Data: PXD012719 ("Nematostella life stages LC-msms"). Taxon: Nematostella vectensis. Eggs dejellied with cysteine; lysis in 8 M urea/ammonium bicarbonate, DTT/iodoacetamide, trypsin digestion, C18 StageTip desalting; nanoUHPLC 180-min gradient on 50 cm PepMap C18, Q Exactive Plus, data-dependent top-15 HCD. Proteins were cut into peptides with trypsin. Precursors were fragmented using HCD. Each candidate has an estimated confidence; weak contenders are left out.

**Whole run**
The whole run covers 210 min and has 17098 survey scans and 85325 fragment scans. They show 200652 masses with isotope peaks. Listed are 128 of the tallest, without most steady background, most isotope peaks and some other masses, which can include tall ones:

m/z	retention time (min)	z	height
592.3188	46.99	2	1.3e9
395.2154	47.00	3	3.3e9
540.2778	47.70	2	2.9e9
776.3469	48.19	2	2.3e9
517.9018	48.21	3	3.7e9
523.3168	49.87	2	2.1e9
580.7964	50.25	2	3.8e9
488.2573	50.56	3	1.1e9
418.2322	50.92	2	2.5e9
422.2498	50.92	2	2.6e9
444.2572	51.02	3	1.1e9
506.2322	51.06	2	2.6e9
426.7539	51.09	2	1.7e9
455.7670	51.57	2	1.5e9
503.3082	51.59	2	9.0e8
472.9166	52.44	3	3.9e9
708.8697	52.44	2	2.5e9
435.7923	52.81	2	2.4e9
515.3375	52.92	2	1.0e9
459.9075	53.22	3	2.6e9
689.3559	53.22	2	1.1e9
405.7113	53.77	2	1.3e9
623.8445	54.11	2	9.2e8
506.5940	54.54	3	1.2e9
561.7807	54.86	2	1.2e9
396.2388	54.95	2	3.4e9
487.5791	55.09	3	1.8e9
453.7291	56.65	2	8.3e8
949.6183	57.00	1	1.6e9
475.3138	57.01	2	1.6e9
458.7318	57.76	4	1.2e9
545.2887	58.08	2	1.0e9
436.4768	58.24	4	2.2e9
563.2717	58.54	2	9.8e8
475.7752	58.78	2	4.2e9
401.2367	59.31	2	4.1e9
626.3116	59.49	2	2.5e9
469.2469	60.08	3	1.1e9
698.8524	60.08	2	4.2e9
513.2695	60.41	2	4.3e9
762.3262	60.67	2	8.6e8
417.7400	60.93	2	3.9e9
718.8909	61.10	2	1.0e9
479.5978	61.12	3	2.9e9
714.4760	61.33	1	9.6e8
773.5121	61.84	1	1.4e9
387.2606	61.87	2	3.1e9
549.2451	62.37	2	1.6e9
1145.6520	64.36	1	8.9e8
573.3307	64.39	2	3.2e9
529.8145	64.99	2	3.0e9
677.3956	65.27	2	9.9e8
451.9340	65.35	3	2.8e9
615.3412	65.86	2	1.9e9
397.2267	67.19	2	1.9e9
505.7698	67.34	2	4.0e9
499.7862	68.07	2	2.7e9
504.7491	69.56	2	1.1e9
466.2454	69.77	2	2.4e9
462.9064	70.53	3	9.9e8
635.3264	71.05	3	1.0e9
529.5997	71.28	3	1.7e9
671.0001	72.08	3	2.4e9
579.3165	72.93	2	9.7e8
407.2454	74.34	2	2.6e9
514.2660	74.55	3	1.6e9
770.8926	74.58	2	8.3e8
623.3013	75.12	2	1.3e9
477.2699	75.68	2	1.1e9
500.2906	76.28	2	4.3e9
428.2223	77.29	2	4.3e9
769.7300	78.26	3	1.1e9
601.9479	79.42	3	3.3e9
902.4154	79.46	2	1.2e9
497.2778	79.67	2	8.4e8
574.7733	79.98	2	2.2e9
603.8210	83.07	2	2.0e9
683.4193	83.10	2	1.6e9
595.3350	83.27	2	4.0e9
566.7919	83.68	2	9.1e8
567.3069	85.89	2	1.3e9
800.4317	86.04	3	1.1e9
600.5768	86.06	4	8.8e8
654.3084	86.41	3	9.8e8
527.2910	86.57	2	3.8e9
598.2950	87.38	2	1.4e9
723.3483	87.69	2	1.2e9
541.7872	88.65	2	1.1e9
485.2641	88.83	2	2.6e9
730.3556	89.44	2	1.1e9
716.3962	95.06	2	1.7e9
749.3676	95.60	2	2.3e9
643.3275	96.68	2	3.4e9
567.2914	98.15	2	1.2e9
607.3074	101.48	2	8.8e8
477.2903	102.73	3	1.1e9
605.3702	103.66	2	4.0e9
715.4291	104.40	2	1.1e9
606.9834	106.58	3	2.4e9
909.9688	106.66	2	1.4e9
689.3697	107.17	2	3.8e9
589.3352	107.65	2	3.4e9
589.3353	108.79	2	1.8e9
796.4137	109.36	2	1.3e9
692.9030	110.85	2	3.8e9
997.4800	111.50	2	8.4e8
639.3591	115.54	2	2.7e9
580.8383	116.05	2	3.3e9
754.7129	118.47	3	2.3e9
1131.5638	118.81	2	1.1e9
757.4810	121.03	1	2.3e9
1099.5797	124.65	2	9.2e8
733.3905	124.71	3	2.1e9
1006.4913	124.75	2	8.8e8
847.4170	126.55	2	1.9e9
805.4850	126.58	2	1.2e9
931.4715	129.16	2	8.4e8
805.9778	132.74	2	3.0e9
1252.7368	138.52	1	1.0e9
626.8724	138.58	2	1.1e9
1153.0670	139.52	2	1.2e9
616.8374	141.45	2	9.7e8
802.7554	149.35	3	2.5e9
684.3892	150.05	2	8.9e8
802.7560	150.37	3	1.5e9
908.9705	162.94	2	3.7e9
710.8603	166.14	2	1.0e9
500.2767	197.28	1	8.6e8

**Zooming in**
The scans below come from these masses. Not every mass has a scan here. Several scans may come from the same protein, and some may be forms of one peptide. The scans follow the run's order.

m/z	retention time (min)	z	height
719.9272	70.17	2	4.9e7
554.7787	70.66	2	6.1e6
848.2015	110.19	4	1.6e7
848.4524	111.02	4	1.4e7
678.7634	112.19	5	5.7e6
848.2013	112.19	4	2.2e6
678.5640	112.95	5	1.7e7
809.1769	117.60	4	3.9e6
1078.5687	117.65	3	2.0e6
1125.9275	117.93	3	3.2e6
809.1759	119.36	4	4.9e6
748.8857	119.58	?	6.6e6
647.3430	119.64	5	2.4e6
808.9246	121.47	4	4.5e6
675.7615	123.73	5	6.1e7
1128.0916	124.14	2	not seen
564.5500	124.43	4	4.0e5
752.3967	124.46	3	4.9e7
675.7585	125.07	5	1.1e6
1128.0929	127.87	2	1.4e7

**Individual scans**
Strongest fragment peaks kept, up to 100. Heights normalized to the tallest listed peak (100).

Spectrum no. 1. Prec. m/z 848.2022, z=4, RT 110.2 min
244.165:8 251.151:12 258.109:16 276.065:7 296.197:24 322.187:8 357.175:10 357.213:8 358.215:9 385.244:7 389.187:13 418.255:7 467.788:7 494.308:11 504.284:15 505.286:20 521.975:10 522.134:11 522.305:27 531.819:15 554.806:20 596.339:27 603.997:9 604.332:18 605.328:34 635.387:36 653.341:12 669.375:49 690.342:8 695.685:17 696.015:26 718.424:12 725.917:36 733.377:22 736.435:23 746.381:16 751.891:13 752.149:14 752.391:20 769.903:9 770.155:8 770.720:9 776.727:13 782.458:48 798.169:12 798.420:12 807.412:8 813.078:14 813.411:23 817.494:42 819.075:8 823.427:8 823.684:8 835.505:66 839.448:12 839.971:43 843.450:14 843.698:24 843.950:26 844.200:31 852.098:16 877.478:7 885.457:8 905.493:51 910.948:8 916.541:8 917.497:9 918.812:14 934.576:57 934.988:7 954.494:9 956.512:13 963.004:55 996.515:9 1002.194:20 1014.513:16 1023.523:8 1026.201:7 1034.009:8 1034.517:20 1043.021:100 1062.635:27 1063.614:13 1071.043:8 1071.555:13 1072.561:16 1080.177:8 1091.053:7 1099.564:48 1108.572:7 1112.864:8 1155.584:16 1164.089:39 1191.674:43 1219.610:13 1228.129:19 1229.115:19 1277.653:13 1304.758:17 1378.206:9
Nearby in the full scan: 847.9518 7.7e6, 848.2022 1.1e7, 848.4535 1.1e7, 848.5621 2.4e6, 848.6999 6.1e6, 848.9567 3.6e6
Putative peptide: VTLAHLTVVQELC[+57.0215]DM[+15.9949]DLLK[+42.0106]TPEHFPIRR
Chance of being right: 55%
Could also be: VTLAHLTVVQELC[+57.0215]DMDLLK[+42.0106]TPEHFP[+15.9949]IRR (confidence 5%); VTLAHLTVVQELC[+57.0215]DMDLLK[+42.0106]TP[+15.9949]EHFPIRR (confidence 5%); VTLAHLTVVQELC[+57.0215]DMDLLK[+42.0106]TPEH[+15.9949]FPIRR (confidence 5%); something unlisted (confidence 30%)
Protein: Vitellogenin (NEMVEDRAFT_v1g205229, A7S177), if the peptide is right
Interpreted peaks (top candidate): b8 = 835.505, b9 = 934.576, b11 = 1191.674, b8-H2O = 817.494, b6 = 635.387, parent-NH3⁴⁺+i = 844.200, b5 = 522.305, b10 = 1062.635, b11²⁺ = 596.339, parent-NH3⁴⁺ = 843.950, y16³⁺ = 696.015, b3-H2O = 296.197, parent-H2O⁴⁺ = 843.698, b7 = 736.435, b18²⁺ = 1034.517, y14³⁺ = 604.332, b12 = 1304.758, b27³⁺ = 1072.561, y18-H2O²⁺ = 1155.584, b10²⁺ = 531.819, y19-H2O²⁺ = 1219.610, y18³⁺ = 776.727, y26⁴⁺+i = 798.420, y11²⁺ = 718.424, y26⁴⁺ = 798.169, a5 = 494.308, int VQE = 357.175, y22²⁺ = 1378.206, y15-H2O²⁺ = 954.494, y25⁴⁺ = 769.903, int FPI = 358.215, y21³⁺ = 885.457, int LAH = 322.187, y25⁴⁺+i = 770.155, y27⁴⁺+i = 823.684, y27⁴⁺ = 823.427, y17-H2O²⁺ = 1091.053, y25³⁺ = 1026.201, b9²⁺ = 467.788, b8²⁺ = 418.255, b4 = 385.244

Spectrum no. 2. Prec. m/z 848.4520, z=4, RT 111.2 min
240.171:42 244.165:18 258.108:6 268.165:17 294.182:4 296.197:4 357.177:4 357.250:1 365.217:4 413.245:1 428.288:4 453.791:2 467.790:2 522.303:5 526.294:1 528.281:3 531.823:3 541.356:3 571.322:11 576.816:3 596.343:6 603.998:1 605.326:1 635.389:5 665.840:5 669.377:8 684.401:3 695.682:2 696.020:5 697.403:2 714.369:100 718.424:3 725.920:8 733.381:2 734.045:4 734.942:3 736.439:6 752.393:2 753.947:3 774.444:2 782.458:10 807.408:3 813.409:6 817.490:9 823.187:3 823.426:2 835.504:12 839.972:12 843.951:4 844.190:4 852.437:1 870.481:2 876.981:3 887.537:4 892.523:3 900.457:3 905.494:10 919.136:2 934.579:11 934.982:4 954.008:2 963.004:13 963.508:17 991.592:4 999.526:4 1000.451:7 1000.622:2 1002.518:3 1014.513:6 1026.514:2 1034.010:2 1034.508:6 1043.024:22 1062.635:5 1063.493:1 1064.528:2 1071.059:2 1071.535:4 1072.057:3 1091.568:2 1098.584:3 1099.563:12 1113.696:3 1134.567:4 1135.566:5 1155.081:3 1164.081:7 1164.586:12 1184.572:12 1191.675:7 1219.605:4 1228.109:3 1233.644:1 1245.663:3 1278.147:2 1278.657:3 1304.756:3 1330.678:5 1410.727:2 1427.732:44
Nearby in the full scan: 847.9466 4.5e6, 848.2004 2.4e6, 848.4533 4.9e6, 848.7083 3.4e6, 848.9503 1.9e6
Putative peptide: VTLAHLTVVQELC[+57.0215]DM[+15.9949]DLLK[+43.0058]TPEHFPIRR
Chance of being right: 45%
Could also be: something unlisted (confidence 55%)
Protein: Vitellogenin (NEMVEDRAFT_v1g205229, A7S177), if the peptide is right
Interpreted peaks: b8 = 835.504, b9 = 934.579, b8-H2O = 817.490, b11 = 1191.675, b7 = 736.439, b18²⁺ = 1034.508, b11²⁺ = 596.343, b5 = 522.303, b10 = 1062.635, b6 = 635.389, y17³⁺ = 734.045, parent-H2O⁴⁺ = 843.951, b3-H2O = 296.197, parent-NH3⁴⁺ = 844.190, b10²⁺ = 531.823, y20²⁺ = 1278.657, b7-H2O = 718.424, y4 = 541.356, b12 = 1304.756, y9²⁺ = 576.816, y25³⁺ = 1026.514, y17-H2O²⁺ = 1091.568, b9²⁺ = 467.790, y8²⁺ = 526.294, y6²⁺ = 413.245

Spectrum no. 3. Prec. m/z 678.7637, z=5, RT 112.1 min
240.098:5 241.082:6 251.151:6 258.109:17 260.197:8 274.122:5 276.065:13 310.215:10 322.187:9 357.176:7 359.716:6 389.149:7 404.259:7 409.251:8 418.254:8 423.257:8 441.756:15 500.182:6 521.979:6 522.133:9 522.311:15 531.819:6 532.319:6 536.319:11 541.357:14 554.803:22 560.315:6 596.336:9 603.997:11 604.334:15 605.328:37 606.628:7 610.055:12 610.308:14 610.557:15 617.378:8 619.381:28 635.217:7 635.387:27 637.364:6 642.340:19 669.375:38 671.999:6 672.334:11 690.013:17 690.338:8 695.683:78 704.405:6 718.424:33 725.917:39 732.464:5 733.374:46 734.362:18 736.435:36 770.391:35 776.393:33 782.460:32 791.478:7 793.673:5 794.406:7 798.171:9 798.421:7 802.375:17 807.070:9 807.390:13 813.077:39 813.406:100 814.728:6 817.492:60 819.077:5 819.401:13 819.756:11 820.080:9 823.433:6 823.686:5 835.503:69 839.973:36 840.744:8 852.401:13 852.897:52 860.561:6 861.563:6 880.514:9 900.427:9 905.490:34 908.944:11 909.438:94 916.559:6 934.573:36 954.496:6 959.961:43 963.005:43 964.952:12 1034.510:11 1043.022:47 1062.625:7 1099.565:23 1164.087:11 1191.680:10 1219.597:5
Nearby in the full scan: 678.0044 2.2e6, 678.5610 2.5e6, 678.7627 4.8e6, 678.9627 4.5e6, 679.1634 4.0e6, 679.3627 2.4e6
Putative peptide: VTLAHLTVVQELC[+57.0215]DM[+15.9949]DLLK[+42.0106]TPEHFPIRR
Chance of being right: 25%
Could also be: something unlisted (confidence 75%)
Protein: Vitellogenin (NEMVEDRAFT_v1g205229, A7S177), if the peptide is right
Interpreted peaks: b8 = 835.503, b8-H2O = 817.492, b7 = 736.435, b9 = 934.573, y11²⁺ = 718.424, b6 = 635.387, b5 = 522.311, y14³⁺ = 604.334, y4 = 541.357, y19³⁺ = 819.401, b18²⁺ = 1034.510, b11 = 1191.680, int LAH = 322.187, b11²⁺ = 596.336, b8-H2O²⁺ = 409.251, b6-H2O = 617.378, b8²⁺ = 418.254, b10 = 1062.625, int LC[+57.0215]D = 389.149, int VQE = 357.176, b7-H2O²⁺ = 359.716, b9-H2O = 916.559, b10²⁺+i = 532.319, b10²⁺ = 531.819, y15-H2O²⁺ = 954.496, y19-H2O²⁺ = 1219.597

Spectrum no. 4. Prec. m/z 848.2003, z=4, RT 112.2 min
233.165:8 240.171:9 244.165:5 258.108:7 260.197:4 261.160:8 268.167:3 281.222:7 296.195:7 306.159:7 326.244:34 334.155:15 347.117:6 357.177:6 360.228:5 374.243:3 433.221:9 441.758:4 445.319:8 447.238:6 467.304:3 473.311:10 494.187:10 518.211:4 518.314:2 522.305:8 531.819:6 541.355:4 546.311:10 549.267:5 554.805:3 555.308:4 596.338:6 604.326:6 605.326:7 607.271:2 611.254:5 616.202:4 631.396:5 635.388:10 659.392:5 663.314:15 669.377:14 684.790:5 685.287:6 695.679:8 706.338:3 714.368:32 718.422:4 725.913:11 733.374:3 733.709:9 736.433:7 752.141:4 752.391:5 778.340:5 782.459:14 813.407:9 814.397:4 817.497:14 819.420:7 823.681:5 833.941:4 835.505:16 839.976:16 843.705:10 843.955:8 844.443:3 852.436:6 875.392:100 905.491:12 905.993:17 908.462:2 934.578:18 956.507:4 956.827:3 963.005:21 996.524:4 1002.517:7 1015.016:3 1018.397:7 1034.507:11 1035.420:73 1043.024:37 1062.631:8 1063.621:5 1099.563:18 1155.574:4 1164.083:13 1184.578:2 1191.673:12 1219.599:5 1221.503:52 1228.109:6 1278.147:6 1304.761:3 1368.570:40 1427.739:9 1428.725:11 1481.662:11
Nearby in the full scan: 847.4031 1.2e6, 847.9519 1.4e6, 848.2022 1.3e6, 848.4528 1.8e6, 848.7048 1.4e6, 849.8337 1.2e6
Putative peptide: VTLAHLTVVQELC[+57.0215]DM[+15.9949]DLLK[+42.0106]TPEHFPIRR
Chance of being right: 65%
Could also be: VTLAHLTVVQELC[+57.0215]DMDLLK[+42.0106]TP[+15.9949]EHFPIRR (confidence 10%); VTLAHLTVVQELC[+57.0215]DMDLLK[+42.0106]TPEH[+15.9949]FPIRR (confidence 5%); something unlisted (confidence 20%)
Protein: Vitellogenin (NEMVEDRAFT_v1g205229, A7S177), if the peptide is right
Interpreted peaks (top candidate): b9 = 934.578, y14²⁺ = 905.993, b8 = 835.505, b8-H2O = 817.497, b11 = 1191.673, b18²⁺ = 1034.507, parent-H2O⁴⁺ = 843.705, b6 = 635.388, y17³⁺ = 733.709, parent-NH3⁴⁺ = 843.955, b5 = 522.305, b10 = 1062.631, b3-H2O = 296.195, b7 = 736.433, y24³⁺ = 1002.517, y19³⁺ = 819.420, y20²⁺ = 1278.147, b10²⁺ = 531.819, y20³⁺ = 852.436, int VQE = 357.177, b11²⁺ = 596.338, y14³⁺ = 604.326, y19-H2O²⁺ = 1219.599, y4 = 541.355, y11²⁺ = 718.422, y13³⁺ = 555.308, y18-H2O²⁺ = 1155.574, y23³⁺ = 956.827, b12 = 1304.761

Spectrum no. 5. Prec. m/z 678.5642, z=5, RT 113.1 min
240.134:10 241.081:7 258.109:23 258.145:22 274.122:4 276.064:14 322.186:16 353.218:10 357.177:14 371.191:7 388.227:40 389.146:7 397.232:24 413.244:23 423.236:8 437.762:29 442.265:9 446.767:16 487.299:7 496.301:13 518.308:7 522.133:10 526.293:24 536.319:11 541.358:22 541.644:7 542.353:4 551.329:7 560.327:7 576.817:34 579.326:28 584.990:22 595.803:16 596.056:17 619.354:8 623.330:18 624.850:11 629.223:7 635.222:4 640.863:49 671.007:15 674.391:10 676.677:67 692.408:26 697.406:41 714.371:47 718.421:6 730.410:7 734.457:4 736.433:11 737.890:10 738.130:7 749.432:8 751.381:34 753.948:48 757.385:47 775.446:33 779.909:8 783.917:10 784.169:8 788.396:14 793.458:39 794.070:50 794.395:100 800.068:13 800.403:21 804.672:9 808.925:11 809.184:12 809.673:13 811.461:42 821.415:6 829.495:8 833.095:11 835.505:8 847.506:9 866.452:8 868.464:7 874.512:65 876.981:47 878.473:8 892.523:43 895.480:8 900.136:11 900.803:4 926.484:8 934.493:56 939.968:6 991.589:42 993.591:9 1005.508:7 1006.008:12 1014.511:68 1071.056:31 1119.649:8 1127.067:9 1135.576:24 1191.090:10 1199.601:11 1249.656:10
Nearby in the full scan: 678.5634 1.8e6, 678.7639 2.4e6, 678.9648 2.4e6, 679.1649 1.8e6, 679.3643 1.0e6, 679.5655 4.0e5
Putative peptide: [+57.0215]-VTLAHLTVVQELC[+57.0215]DMDLLKTPEHFPIRR
Chance of being right: 60%
Could also be: something unlisted (confidence 40%)
Protein: Vitellogenin (NEMVEDRAFT_v1g205229, A7S177), if the peptide is right
Interpreted peaks: y16²⁺ = 1014.511, y16³⁺ = 676.677, b8-H2O = 874.512, y15²⁺ = 934.493, y10²⁺ = 640.863, y12²⁺ = 753.948, y14²⁺ = 876.981, y17³⁺ = 714.371, y18³⁺ = 757.385, b8 = 892.523, b9 = 991.589, y13²⁺ = 811.461, y11²⁺ = 697.406, b7-H2O²⁺ = 388.227, b7 = 793.458, y9²⁺ = 576.817, b7-H2O = 775.446, y17²⁺ = 1071.056, b8-H2O²⁺ = 437.762, b5 = 579.326, b6 = 692.408, y18²⁺ = 1135.576, y8²⁺ = 526.293, b7²⁺ = 397.232, y6²⁺ = 413.244, int QE = 258.109, y14³⁺ = 584.990, y4 = 541.358, b2 = 258.145, y19³⁺+i = 800.403, y15³⁺ = 623.330, int LAH = 322.186, b8²⁺ = 446.767, int C[+57.0215]D = 276.064, int VQE = 357.177, b9²⁺ = 496.301, y19³⁺ = 800.068, y16-H2O²⁺+i = 1006.008, y20³⁺ = 833.095, y19²⁺ = 1199.601, b11²⁺ = 624.850, int C[+57.0215]DMD = 522.133, b3-H2O = 353.218, b6-H2O = 674.391, b2-H2O = 240.134, y19-NH3²⁺ = 1191.090, y18-NH3²⁺ = 1127.067, b4 = 442.265, b10 = 1119.649, int TLAH = 423.236, y14-NH3²⁺ = 868.464, b10-H2O²⁺ = 551.329, y16-H2O²⁺ = 1005.508, int QEL = 371.191, b9-H2O²⁺ = 487.299, b10²⁺ = 560.327, int LC[+57.0215]D = 389.146, int LC[+57.0215] = 274.122

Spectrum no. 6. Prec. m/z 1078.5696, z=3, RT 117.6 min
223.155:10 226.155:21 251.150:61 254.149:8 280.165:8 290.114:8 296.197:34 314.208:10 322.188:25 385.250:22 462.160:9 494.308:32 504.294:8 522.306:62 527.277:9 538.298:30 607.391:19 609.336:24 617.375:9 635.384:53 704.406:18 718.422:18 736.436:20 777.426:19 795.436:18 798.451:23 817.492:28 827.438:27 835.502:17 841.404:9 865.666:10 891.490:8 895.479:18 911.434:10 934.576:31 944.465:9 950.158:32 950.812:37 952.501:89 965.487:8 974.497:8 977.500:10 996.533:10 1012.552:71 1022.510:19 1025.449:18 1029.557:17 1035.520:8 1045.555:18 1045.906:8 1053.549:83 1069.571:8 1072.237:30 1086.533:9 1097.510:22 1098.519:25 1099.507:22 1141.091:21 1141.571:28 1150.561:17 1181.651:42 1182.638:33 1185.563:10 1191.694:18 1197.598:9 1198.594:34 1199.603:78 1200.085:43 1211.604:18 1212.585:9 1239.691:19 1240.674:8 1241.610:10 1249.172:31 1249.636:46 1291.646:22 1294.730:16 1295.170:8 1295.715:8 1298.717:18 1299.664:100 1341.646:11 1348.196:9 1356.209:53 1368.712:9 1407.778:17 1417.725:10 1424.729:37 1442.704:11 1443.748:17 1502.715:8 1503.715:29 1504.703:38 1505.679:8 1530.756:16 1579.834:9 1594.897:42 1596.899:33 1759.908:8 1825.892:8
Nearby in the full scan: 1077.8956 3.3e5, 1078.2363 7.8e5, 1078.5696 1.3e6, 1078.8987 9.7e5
Putative peptide: VTLAHLTVVQELC[+57.0215]DMDLLK[+58.0055]TPEHFPIR
Chance of being right: 75%
Could also be: something unlisted (confidence 25%)
Protein: Vitellogenin (NEMVEDRAFT_v1g205229, A7S177), if the peptide is right
Interpreted peaks: b5 = 522.306, b6 = 635.384, y20²⁺ = 1249.636, y19²⁺ = 1200.085, b3-H2O = 296.197, y9 = 1182.638, a5 = 494.308, b9 = 934.576, b8-H2O = 817.492, y18-H2O²⁺ = 1141.571, int LAH = 322.188, b4 = 385.250, y21-NH3²⁺ = 1291.646, b7 = 736.436, a6 = 607.391, b7-H2O = 718.422, y7 = 895.479, b11 = 1191.694, y18²⁺ = 1150.561, b8 = 835.502, y8 = 996.533, b3 = 314.208, b14 = 1579.834, y22-NH3²⁺ = 1348.196, b6-H2O = 617.375, y17²⁺ = 1086.533, b16 = 1825.892, y10 = 1295.715, b5-H2O = 504.294

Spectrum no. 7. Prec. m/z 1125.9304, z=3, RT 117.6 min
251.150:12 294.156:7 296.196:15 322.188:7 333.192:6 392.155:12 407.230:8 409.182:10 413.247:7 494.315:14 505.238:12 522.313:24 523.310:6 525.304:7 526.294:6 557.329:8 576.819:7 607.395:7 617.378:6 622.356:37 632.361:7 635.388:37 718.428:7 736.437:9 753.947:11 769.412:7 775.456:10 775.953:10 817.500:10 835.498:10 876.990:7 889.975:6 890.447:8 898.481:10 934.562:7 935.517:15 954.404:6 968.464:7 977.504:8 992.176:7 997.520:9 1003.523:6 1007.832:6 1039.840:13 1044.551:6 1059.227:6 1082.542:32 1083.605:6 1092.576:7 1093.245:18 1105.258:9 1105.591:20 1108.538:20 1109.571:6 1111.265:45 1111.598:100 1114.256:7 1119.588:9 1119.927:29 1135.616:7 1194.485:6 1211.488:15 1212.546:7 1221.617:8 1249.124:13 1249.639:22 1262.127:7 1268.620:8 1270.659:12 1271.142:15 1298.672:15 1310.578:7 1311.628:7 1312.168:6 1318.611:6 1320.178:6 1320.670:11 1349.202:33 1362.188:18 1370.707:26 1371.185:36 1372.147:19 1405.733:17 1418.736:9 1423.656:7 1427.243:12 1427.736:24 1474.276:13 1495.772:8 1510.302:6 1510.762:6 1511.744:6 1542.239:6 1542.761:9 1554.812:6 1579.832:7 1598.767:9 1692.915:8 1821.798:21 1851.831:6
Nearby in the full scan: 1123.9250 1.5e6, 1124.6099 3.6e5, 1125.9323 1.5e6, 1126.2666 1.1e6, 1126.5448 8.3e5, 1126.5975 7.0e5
Putative peptide: VTLAHLTVVQE[+43.9898]LC[+57.0215]DMDLLKTPEHFPIRR
Chance of being right: 35%
Could also be: something unlisted (confidence 65%)
Protein: Vitellogenin (NEMVEDRAFT_v1g205229, A7S177), if the peptide is right
Interpreted peaks: b6 = 635.388, y22²⁺ = 1371.185, parent-H2O³⁺ = 1119.927, b5 = 522.313, y23²⁺ = 1427.736, y22-H2O²⁺ = 1362.188, b3-H2O = 296.196, y20²⁺ = 1271.142, y21²⁺ = 1320.670, y12²⁺ = 753.947, b8-H2O = 817.500, b8 = 835.498, y23-H2O²⁺ = 1418.736, b7 = 736.437, y19²⁺ = 1221.617, y14²⁺ = 876.990, y20-H2O²⁺ = 1262.127, y9-NH3 = 1135.616, y26-NH3²⁺ = 1579.832, int LAH = 322.188, y10-NH3²⁺ = 632.361, b9 = 934.562, y9²⁺ = 576.819, b7-H2O = 718.428, a6 = 607.395, y6²⁺ = 413.247, y8²⁺ = 526.294, b10-NH3²⁺ = 523.310, b16-H2O = 1851.831, b6-H2O = 617.378, y26³⁺ = 1059.227, y21-NH3²⁺ = 1312.168

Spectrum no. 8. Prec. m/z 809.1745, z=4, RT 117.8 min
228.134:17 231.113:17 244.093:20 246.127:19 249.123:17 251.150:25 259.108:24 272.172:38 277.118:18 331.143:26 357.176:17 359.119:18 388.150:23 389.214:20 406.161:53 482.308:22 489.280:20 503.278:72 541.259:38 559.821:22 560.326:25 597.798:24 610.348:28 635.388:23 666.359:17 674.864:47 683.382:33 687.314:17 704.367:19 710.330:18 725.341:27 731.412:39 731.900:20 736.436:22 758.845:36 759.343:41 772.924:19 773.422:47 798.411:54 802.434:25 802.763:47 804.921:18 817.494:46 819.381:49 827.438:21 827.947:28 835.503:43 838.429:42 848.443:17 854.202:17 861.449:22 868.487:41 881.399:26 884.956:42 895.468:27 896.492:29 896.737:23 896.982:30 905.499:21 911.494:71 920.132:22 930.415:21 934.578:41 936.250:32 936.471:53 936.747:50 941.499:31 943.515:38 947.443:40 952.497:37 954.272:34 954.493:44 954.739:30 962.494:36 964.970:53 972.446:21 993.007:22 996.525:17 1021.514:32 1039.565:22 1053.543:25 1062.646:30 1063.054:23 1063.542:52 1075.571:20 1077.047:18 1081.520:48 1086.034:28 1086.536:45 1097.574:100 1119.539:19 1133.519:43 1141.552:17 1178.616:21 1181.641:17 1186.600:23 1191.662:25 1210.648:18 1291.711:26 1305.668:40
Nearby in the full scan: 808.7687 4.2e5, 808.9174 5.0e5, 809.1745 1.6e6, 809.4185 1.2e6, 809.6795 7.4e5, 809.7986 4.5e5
Putative peptide: VTLAHLTVVQELC[+57.0215]DMDLLK[+58.0055]TPEHFPIR
Chance of being right: 30%
Could also be: something unlisted (confidence 70%)
Protein: Vitellogenin (NEMVEDRAFT_v1g205229, A7S177), if the peptide is right
Interpreted peaks: y6 = 798.411, b8-H2O = 817.494, y17²⁺ = 1086.536, b8 = 835.503, b9 = 934.578, b10 = 1062.646, y13²⁺ = 827.947, y7 = 895.468, b11 = 1191.662, b6 = 635.388, b7 = 736.436, parent-NH3⁴⁺ = 804.921, y18-H2O²⁺ = 1141.552, y8 = 996.525

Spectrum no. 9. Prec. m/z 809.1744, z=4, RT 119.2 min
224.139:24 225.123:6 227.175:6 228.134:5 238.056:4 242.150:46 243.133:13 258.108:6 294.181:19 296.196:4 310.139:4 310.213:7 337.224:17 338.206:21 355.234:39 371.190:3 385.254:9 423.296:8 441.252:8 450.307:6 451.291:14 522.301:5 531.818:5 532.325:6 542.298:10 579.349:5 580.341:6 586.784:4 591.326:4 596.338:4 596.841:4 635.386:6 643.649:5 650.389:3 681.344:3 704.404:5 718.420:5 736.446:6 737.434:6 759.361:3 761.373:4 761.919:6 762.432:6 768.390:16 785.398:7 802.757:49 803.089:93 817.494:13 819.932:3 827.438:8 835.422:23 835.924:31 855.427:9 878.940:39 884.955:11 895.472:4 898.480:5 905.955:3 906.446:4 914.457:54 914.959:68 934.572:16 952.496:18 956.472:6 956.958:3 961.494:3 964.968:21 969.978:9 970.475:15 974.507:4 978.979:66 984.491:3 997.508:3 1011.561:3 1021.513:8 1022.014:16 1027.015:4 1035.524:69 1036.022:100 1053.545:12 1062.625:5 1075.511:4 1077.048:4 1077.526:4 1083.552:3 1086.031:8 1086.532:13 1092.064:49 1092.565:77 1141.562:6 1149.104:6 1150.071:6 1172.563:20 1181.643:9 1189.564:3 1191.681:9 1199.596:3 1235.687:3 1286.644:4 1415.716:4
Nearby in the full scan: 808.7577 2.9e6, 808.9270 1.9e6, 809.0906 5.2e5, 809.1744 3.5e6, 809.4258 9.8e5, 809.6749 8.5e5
Putative peptide: VTLAHLTVVQELC[+57.0215]DMDLLK[+58.0055]TPEHFPIR
Chance of being right: 35%
Could also be: something unlisted (confidence 65%)
Protein: Vitellogenin (NEMVEDRAFT_v1g205229, A7S177), if the peptide is right
Interpreted peaks: b9 = 934.572, y16²⁺ = 1022.014, b17²⁺+i = 970.475, b8-H2O = 817.494, y17²⁺ = 1086.532, b17²⁺ = 969.978, y3 = 385.254, b11 = 1191.681, y18-H2O²⁺ = 1141.562, y15-H2O²⁺ = 956.472, b7 = 736.446, b6 = 635.386, y4 = 532.325, b10 = 1062.625, b7-H2O = 718.420, b5 = 522.301, b10²⁺ = 531.818, b3-H2O = 296.196, y17-H2O²⁺ = 1077.526, y7 = 895.472, b11²⁺+i = 596.841, b11²⁺ = 596.338, y15-NH3²⁺ = 956.958

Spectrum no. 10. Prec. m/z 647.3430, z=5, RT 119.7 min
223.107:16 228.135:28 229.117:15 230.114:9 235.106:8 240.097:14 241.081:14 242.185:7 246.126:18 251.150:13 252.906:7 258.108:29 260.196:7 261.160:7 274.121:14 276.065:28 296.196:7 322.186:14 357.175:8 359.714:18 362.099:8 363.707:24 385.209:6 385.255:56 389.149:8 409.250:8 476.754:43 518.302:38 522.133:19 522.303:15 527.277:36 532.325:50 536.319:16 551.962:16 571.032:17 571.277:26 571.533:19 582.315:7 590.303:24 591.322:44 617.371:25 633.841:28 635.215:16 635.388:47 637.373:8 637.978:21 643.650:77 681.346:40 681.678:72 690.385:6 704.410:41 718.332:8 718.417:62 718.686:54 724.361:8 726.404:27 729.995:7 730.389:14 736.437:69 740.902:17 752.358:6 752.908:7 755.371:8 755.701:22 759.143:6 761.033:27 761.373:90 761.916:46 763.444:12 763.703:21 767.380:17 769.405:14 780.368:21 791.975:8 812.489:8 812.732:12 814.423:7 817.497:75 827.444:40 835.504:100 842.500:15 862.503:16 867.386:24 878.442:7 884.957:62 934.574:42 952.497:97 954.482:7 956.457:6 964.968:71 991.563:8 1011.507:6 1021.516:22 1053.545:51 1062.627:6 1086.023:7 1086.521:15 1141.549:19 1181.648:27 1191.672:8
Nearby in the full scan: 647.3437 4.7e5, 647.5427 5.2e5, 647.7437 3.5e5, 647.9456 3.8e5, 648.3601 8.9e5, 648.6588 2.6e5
Putative peptide: VTLAHLTVVQELC[+57.0215]DMDLLKTPEH[+57.0215]FPIR
Chance of being right: 90%
Protein: Vitellogenin (NEMVEDRAFT_v1g205229, A7S177)
Interpreted peaks: b8 = 835.504, y7 = 952.497, y15³⁺ = 643.650, b8-H2O = 817.497, y16³⁺+i = 681.678, y15²⁺ = 964.968, b7 = 736.437, y14²⁺ = 884.957, b7-H2O = 718.417, y3 = 385.255, y8 = 1053.545, y4 = 532.325, b6 = 635.388, y12²⁺ = 761.916, y9²⁺ = 591.322, y7²⁺ = 476.754, b9 = 934.574, y11²⁺ = 704.410, y13²⁺ = 827.444, y16³⁺ = 681.346, y8²⁺ = 527.277, int QE = 258.108, int C[+57.0215]D = 276.065, int VQ = 228.135, y9 = 1181.648, y5 = 726.404, b6-H2O = 617.371, y5²⁺ = 363.707, y14³⁺ = 590.303, y16²⁺ = 1021.516, y18-NH3²⁺ = 1141.549, int C[+57.0215]DMD = 522.133, int LC[+57.0215]-CO = 246.126, b7-H2O²⁺ = 359.714, y13³⁺ = 551.962, y17²⁺+i = 1086.521, b5 = 522.303, int DL = 229.117, int LC[+57.0215] = 274.121, int QE-H2O = 240.097, int LAH = 322.186, int HL = 251.150, int QE-CO = 230.114, int LC[+57.0215]D = 389.149, int DMD = 362.099, int VQE = 357.175, y17³⁺ = 724.361, b8-H2O²⁺ = 409.250, b11 = 1191.672, y12-H2O²⁺ = 752.908, y9-H2O²⁺ = 582.315, int LK = 242.185, b3-H2O = 296.196, y17²⁺ = 1086.023, b10 = 1062.627, y15-NH3²⁺ = 956.457

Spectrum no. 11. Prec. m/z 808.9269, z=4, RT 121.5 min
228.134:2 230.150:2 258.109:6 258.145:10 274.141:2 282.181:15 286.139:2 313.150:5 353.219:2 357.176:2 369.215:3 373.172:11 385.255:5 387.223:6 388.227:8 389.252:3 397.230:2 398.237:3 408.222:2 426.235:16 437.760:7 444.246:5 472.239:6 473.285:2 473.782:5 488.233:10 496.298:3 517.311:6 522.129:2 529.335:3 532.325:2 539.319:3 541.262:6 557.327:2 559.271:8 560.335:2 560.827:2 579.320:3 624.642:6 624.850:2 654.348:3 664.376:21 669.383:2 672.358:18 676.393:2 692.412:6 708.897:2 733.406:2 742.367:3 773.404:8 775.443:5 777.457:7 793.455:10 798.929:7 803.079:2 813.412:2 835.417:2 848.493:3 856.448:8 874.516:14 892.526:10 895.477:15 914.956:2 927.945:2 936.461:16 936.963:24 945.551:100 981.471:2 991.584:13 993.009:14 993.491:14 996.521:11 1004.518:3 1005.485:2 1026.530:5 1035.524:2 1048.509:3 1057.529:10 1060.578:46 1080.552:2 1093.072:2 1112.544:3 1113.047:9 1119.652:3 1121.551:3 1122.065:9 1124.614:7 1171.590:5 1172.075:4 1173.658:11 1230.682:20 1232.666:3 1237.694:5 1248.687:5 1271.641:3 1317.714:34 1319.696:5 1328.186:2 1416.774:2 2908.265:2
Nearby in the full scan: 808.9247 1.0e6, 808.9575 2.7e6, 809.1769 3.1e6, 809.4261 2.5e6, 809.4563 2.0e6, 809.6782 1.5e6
Putative peptide: [+57.0215]-VTLAHLTVVQELC[+57.0215]DMDLLKTPEHFPIR
Chance of being right: 55%
Could also be: something unlisted (confidence 45%)
Protein: Vitellogenin (NEMVEDRAFT_v1g205229, A7S177), if the peptide is right
Interpreted peaks: y15²⁺+i = 936.963, b11-H2O = 1230.682, y15²⁺ = 936.461, y7 = 895.477, b8-H2O = 874.516, y16²⁺ = 993.009, b9 = 991.584, y8 = 996.521, b8 = 892.526, b2 = 258.145, y17²⁺ = 1057.529, b7 = 793.455, y18-NH3²⁺ = 1113.047, y14²⁺ = 856.448, b7-H2O²⁺ = 388.227, y9 = 1124.614, y13²⁺ = 798.929, b8-H2O²⁺ = 437.760, b6 = 692.412, y15³⁺ = 624.642, b7-H2O = 775.443, y3 = 385.255, b11 = 1248.687, y10 = 1237.694, b9²⁺ = 496.298, y18-H2O²⁺ = 1112.544, y17-H2O²⁺ = 1048.509, b5 = 579.320, b10 = 1119.652, y18²⁺ = 1121.551, int VQE = 357.176, y5 = 669.383, y15-NH3²⁺ = 927.945, b7²⁺ = 397.230, int C[+57.0215]DMD = 522.129, y12²⁺ = 733.406, b10²⁺ = 560.335, a2 = 230.150, y4 = 532.325, b11²⁺ = 624.850, b3-H2O = 353.219

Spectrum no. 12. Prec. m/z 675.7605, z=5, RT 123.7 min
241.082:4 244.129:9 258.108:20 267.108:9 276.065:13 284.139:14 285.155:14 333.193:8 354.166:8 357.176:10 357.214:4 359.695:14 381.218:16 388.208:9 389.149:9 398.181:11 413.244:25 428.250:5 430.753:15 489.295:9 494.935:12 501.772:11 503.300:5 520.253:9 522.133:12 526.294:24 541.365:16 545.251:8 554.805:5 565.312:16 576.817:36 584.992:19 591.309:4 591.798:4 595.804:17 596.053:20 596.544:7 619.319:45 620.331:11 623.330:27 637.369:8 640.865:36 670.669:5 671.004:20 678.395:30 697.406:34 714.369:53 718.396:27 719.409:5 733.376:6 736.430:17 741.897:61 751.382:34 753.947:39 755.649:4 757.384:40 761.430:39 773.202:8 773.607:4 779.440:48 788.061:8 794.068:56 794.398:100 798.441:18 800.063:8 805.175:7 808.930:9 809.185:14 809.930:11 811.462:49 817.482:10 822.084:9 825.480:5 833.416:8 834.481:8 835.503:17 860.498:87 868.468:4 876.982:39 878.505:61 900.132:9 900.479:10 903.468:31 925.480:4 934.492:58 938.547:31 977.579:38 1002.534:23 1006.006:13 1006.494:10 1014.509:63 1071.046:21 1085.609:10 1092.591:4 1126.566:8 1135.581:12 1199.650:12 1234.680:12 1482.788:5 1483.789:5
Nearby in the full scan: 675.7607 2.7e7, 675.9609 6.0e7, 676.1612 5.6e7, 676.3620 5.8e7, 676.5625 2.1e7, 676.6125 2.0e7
Putative peptide: [+43.0058]-VTLAHLTVVQELC[+57.0215]DMDLLKTPEHFPIRR
Chance of being right: 80%
Could also be: something unlisted (confidence 20%)
Protein: Vitellogenin (NEMVEDRAFT_v1g205229, A7S177), if the peptide is right
Interpreted peaks: b8-H2O = 860.498, y16²⁺ = 1014.509, b8 = 878.505, y15²⁺ = 934.492, y17³⁺ = 714.369, y13²⁺ = 811.462, b7 = 779.440, y18³⁺ = 757.384, y14²⁺ = 876.982, b7-H2O = 761.430, y12²⁺ = 753.947, b9 = 977.579, y9²⁺ = 576.817, y10²⁺ = 640.865, y11²⁺ = 697.406, b6 = 678.395, y15³⁺ = 623.330, y6²⁺ = 413.244, y8²⁺ = 526.294, y17²⁺ = 1071.046, int QE = 258.108, y14³⁺ = 584.992, y4 = 541.365, b5 = 565.312, b7-H2O²⁺ = 381.218, b8-H2O²⁺ = 430.753, int C[+57.0215]D = 276.065, y16-NH3²⁺ = 1006.006, b11 = 1234.680, y18²⁺ = 1135.581, int C[+57.0215]DMD = 522.133, int VQE = 357.176, b2 = 244.129, int LC[+57.0215]D = 389.149, b9²⁺ = 489.295, int EH = 267.108, y18-H2O²⁺ = 1126.566, y19³⁺ = 800.063, y6 = 825.480, b4 = 428.250, y14-NH3²⁺ = 868.468, y15-H2O²⁺ = 925.480, b3 = 357.214

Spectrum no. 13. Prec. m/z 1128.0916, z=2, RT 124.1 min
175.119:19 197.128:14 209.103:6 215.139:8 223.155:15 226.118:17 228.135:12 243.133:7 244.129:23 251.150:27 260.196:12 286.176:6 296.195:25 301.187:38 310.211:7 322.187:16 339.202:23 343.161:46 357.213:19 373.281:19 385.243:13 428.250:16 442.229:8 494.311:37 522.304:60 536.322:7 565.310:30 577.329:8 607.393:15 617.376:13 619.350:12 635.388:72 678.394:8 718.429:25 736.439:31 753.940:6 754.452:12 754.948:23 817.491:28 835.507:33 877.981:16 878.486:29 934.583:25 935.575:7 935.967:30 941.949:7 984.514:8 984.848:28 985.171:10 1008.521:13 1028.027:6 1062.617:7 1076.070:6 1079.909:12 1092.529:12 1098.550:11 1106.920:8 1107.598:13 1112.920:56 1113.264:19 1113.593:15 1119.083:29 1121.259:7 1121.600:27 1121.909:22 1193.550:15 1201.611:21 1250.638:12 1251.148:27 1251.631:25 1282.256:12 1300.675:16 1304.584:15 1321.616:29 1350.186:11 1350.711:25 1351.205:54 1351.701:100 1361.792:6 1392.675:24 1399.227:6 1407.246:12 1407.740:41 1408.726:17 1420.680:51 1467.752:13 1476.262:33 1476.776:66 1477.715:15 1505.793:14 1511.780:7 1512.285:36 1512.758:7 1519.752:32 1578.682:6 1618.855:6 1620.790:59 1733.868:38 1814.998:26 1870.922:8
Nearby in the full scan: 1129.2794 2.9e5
Compared with scan 10, the neutral mass is about 977.51 Da lighter. Recurring here: that scan's b5, b6, b7, b8, b9 and b10.
Putative peptide: VTLAHLTVVQE[+57.0215]LC[+57.0215]DMDLLK
Chance of being right: 65%
Could also be: VTLAHLTVVQELC[+57.0215]D[+57.0215]MDLLK (confidence 10%); something unlisted (confidence 25%)
Protein: Vitellogenin (NEMVEDRAFT_v1g205229, A7S177), if the peptide is right
Interpreted peaks (top candidate): b6 = 635.388, b5 = 522.304, y13 = 1620.790, y11 = 1420.680, y14 = 1733.868, a5 = 494.311, b8 = 835.507, y12 = 1519.752, b7 = 736.439, y15²⁺ = 935.967, parent-H2O²⁺ = 1119.083, y10 = 1321.616, b8-H2O = 817.491, b7-H2O = 718.429, b9 = 934.583, b3-H2O = 296.195, y3 = 373.281, int TVVQ = 428.250, int LAH = 322.187, y9 = 1193.550, a6 = 607.393, y10-NH3 = 1304.584, b6-H2O = 617.376, b4 = 385.243, y5 = 619.350, y2 = 260.196, y15 = 1870.922, b10 = 1062.617, b16²⁺ = 941.949, b12 = 1361.792, y17²⁺ = 1028.027, b14-H2O = 1618.855, int TLA = 286.176

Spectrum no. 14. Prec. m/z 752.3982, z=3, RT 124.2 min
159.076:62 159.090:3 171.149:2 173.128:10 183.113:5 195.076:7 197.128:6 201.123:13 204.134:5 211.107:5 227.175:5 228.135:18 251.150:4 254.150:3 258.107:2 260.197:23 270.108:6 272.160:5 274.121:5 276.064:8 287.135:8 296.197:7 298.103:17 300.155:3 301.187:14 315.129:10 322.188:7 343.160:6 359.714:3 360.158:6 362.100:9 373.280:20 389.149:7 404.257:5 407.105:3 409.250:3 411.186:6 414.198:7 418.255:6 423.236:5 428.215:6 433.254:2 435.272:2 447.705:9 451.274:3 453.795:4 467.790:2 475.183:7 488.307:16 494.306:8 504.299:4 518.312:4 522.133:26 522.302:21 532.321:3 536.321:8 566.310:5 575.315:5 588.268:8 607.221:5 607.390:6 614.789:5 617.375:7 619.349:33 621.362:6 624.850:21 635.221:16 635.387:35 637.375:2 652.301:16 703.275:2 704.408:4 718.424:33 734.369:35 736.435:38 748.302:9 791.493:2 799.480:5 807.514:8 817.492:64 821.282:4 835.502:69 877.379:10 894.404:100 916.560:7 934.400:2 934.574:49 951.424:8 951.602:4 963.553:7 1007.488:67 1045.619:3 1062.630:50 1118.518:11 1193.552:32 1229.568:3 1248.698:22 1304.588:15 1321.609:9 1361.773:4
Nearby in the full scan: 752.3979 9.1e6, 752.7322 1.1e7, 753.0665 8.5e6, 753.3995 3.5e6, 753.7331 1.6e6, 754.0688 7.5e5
Compared with scan 10, the neutral mass is about 977.51 Da lighter. Shared peaks include that scan's b5, b6, b7, b8, b9 and b10.
Putative peptide: VTLAHLTVVQE[+57.0215]LC[+57.0215]DMDLLK
Chance of being right: 90%
Protein: Vitellogenin (NEMVEDRAFT_v1g205229, A7S177)
Interpreted peaks: y7 = 894.404, b8 = 835.502, y8 = 1007.488, b8-H2O = 817.492, b10 = 1062.630, b9 = 934.574, b7 = 736.435, y6 = 734.369, b6 = 635.387, y5 = 619.349, b7-H2O = 718.424, y9 = 1193.552, int C[+57.0215]DMD = 522.133, y2 = 260.197, b11 = 1248.698, b11²⁺ = 624.850, b5 = 522.302, y3 = 373.280, int VQ = 228.135, y4 = 488.307, y10-H2O²⁺ = 652.301, y10-NH3 = 1304.588, b2 = 201.123, a2 = 173.128, int QE[+57.0215] = 315.129, y7-NH3 = 877.379, y7²⁺ = 447.705, int DMD = 362.100, y10 = 1321.609, int QE[+57.0215]-CO = 287.135, int C[+57.0215]D = 276.064, a5 = 494.306, y9-H2O²⁺ = 588.268, int VQE[+57.0215] = 414.198, int LC[+57.0215]D = 389.149, int DMDL = 475.183, b6-H2O = 617.375, b9-H2O = 916.560, b3-H2O = 296.197, int LAH = 322.188, b8²⁺ = 418.255, int MDL = 360.158, int QE[+57.0215]L = 428.215, a6 = 607.390, int LC[+57.0215] = 274.121, b2-H2O = 183.113, int TLAH = 423.236, int E[+57.0215]L-CO = 272.160, int LL = 227.175, int HL = 251.150, b12 = 1361.773, int E[+57.0215]L = 300.155, b7-H2O²⁺ = 359.714, b8-H2O²⁺ = 409.250, int C[+57.0215]DM = 407.105, b9²⁺ = 467.790, int LAHL = 435.272

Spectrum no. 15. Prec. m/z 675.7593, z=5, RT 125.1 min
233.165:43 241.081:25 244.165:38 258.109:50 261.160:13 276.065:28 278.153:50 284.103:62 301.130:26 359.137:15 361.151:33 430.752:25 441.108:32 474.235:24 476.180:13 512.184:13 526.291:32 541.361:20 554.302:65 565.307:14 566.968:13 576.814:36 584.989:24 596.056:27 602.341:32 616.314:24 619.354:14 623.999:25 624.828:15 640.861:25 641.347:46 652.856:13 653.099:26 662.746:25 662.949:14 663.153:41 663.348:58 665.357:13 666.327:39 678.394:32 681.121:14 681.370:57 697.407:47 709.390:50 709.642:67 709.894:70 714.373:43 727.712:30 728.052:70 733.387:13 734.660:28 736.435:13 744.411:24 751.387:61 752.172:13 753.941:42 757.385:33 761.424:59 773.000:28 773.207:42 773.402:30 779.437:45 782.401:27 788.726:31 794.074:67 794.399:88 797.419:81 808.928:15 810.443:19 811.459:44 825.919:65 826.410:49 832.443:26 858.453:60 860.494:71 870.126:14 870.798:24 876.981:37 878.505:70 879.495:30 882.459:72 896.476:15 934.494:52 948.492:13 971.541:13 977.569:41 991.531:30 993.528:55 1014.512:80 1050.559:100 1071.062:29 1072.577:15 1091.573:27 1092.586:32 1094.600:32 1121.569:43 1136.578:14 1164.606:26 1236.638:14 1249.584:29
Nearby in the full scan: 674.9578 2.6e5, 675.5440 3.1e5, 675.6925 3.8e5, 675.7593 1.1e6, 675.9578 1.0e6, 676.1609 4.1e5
Putative peptide: [+43.0058]-VTLAHLTVVQELC[+57.0215]DMDLLKTPEHFPIRR
Chance of being right: 65%
Could also be: something unlisted (confidence 35%)
Protein: Vitellogenin (NEMVEDRAFT_v1g205229, A7S177), if the peptide is right
Interpreted peaks: y16²⁺ = 1014.512, b8-H2O = 860.494, b8 = 878.505, b7-H2O = 761.424, y15²⁺ = 934.494, y11²⁺ = 697.407, b7 = 779.437, y13²⁺ = 811.459, y17³⁺ = 714.373, y12²⁺ = 753.941, b9 = 977.569, y14²⁺ = 876.981, y9²⁺ = 576.814, y18³⁺ = 757.385, y8²⁺ = 526.291, b6 = 678.394, y17²⁺ = 1071.062, y10²⁺ = 640.861, b8-H2O²⁺ = 430.752, y14³⁺ = 584.989, y4 = 541.361, b5 = 565.307

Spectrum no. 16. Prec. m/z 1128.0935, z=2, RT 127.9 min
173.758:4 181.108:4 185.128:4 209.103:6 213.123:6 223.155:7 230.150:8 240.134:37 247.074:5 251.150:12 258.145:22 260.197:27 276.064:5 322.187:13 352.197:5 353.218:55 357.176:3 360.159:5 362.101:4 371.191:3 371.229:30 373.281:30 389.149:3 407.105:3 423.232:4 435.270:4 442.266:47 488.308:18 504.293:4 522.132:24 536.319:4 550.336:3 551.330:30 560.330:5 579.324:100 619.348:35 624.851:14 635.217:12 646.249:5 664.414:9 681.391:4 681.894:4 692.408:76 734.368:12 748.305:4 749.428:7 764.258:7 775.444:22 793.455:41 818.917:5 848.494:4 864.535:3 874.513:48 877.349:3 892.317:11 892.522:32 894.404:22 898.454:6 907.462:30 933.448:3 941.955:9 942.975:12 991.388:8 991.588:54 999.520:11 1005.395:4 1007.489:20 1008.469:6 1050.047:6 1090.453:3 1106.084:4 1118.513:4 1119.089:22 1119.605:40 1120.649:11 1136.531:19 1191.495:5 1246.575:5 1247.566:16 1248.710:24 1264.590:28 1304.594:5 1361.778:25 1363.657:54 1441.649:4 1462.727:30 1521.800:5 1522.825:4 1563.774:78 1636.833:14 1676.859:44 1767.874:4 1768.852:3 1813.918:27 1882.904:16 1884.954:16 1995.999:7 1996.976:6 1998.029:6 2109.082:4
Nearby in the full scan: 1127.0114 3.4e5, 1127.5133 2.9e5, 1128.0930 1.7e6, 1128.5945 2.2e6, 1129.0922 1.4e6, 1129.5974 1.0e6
The same neutral mass as scan 14, at another charge, but 4 min later. A modification may sit on another residue here, which would move the fragments between the two sites. The peaks in common include scan 14's b12, y2, y3, y4, y5, y6, y7 and y8.
Putative peptide: [+57.0215]-VTLAHLTVVQELC[+57.0215]DMDLLK
Chance of being right: 85%
Could also be: something unlisted (confidence 15%)
Protein: Vitellogenin (NEMVEDRAFT_v1g205229, A7S177)
Interpreted peaks: b5 = 579.324, y13 = 1563.774, b6 = 692.408, b3-H2O = 353.218, y11 = 1363.657, b9 = 991.588, b8-H2O = 874.513, b4 = 442.266, y14 = 1676.859, b7 = 793.455, b2-H2O = 240.134, y5 = 619.348, b8 = 892.522, b10-H2O²⁺ = 551.330, y12 = 1462.727, y3 = 373.281, y15²⁺ = 907.462, b3 = 371.229, y10 = 1264.590, y15 = 1813.918, y2 = 260.197, b12 = 1361.778, int C[+57.0215]DMD = 522.132, b2 = 258.145, b7-H2O = 775.444, y7 = 894.404, parent-H2O²⁺ = 1119.089, y8 = 1007.489, y9 = 1136.531, y4 = 488.308, b16 = 1882.904, y10-NH3 = 1247.566, y16 = 1884.954, b14 = 1636.833, b11²⁺ = 624.851, int LAH = 322.187, int HL = 251.150, y6 = 734.368, y16²⁺ = 942.975, y17²⁺ = 999.520, a6 = 664.414, b16²⁺ = 941.955, a2 = 230.150, b17 = 1995.999, int HL-CO = 223.155, y18²⁺ = 1050.047, int AH = 209.103, y15-H2O²⁺ = 898.454, y17 = 1998.029, int MDL = 360.159, y10-H2O = 1246.575, int HLT = 352.197, b13 = 1521.800, b14²⁺ = 818.917, int DM = 247.074, int C[+57.0215]D = 276.064, b10²⁺ = 560.330, int AH-CO = 181.108, int DMD = 362.101, b15 = 1767.874, int LAHL = 435.270, b18 = 2109.082, y9-H2O = 1118.513, b12²⁺+i = 681.894, int LA = 185.128, int TLAH = 423.232, b12²⁺ = 681.391, int C[+57.0215]DM = 407.105, a8 = 864.535, int LC[+57.0215]D = 389.149, b16-NH3²⁺ = 933.448, int VQE = 357.176, int QEL = 371.191

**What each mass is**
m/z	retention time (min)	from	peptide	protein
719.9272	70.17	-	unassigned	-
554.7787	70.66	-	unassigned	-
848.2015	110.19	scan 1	VTLAHLTVVQELC[+57.0215]DM[+15.9949]DLLK[+42.0106]TPEHFPIRR (uncertain)	Vitellogenin (A7S177), if the peptide is right
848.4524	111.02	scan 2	VTLAHLTVVQELC[+57.0215]DM[+15.9949]DLLK[+43.0058]TPEHFPIRR (only a guess)	Vitellogenin (A7S177), if the peptide is right
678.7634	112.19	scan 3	VTLAHLTVVQELC[+57.0215]DM[+15.9949]DLLK[+42.0106]TPEHFPIRR (only a guess)	Vitellogenin (A7S177), if the peptide is right
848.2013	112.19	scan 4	VTLAHLTVVQELC[+57.0215]DM[+15.9949]DLLK[+42.0106]TPEHFPIRR (uncertain)	Vitellogenin (A7S177), if the peptide is right
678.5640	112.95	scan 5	[+57.0215]-VTLAHLTVVQELC[+57.0215]DMDLLKTPEHFPIRR (uncertain)	Vitellogenin (A7S177), if the peptide is right
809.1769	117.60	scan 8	VTLAHLTVVQELC[+57.0215]DMDLLK[+58.0055]TPEHFPIR (only a guess)	Vitellogenin (A7S177), if the peptide is right
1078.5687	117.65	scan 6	VTLAHLTVVQELC[+57.0215]DMDLLK[+58.0055]TPEHFPIR (uncertain)	Vitellogenin (A7S177), if the peptide is right
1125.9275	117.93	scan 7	VTLAHLTVVQE[+43.9898]LC[+57.0215]DMDLLKTPEHFPIRR (only a guess)	Vitellogenin (A7S177), if the peptide is right
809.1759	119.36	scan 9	VTLAHLTVVQELC[+57.0215]DMDLLK[+58.0055]TPEHFPIR (only a guess)	Vitellogenin (A7S177), if the peptide is right
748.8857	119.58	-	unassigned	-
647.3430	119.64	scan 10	VTLAHLTVVQELC[+57.0215]DMDLLKTPEH[+57.0215]FPIR	Vitellogenin (A7S177)
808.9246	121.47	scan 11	[+57.0215]-VTLAHLTVVQELC[+57.0215]DMDLLKTPEHFPIR (uncertain)	Vitellogenin (A7S177), if the peptide is right
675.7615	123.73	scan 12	[+43.0058]-VTLAHLTVVQELC[+57.0215]DMDLLKTPEHFPIRR (uncertain)	Vitellogenin (A7S177), if the peptide is right
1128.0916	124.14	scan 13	VTLAHLTVVQE[+57.0215]LC[+57.0215]DMDLLK (uncertain)	Vitellogenin (A7S177), if the peptide is right
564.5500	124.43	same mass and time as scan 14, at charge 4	VTLAHLTVVQE[+57.0215]LC[+57.0215]DMDLLK	Vitellogenin (A7S177)
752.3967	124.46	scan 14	VTLAHLTVVQE[+57.0215]LC[+57.0215]DMDLLK	Vitellogenin (A7S177)
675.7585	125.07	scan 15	[+43.0058]-VTLAHLTVVQELC[+57.0215]DMDLLKTPEHFPIRR (uncertain)	Vitellogenin (A7S177), if the peptide is right
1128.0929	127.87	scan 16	[+57.0215]-VTLAHLTVVQELC[+57.0215]DMDLLK	Vitellogenin (A7S177)

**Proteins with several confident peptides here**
- Scans 10, 14 and 16: 2 peptides of Vitellogenin (NEMVEDRAFT_v1g205229, A7S177). These scans cover residues 487-513 of its 1488 residues. Scans 1, 2, 3, 4, 5, 6, 7, 8, 9, 11, 12, 13 and 15 may belong here too.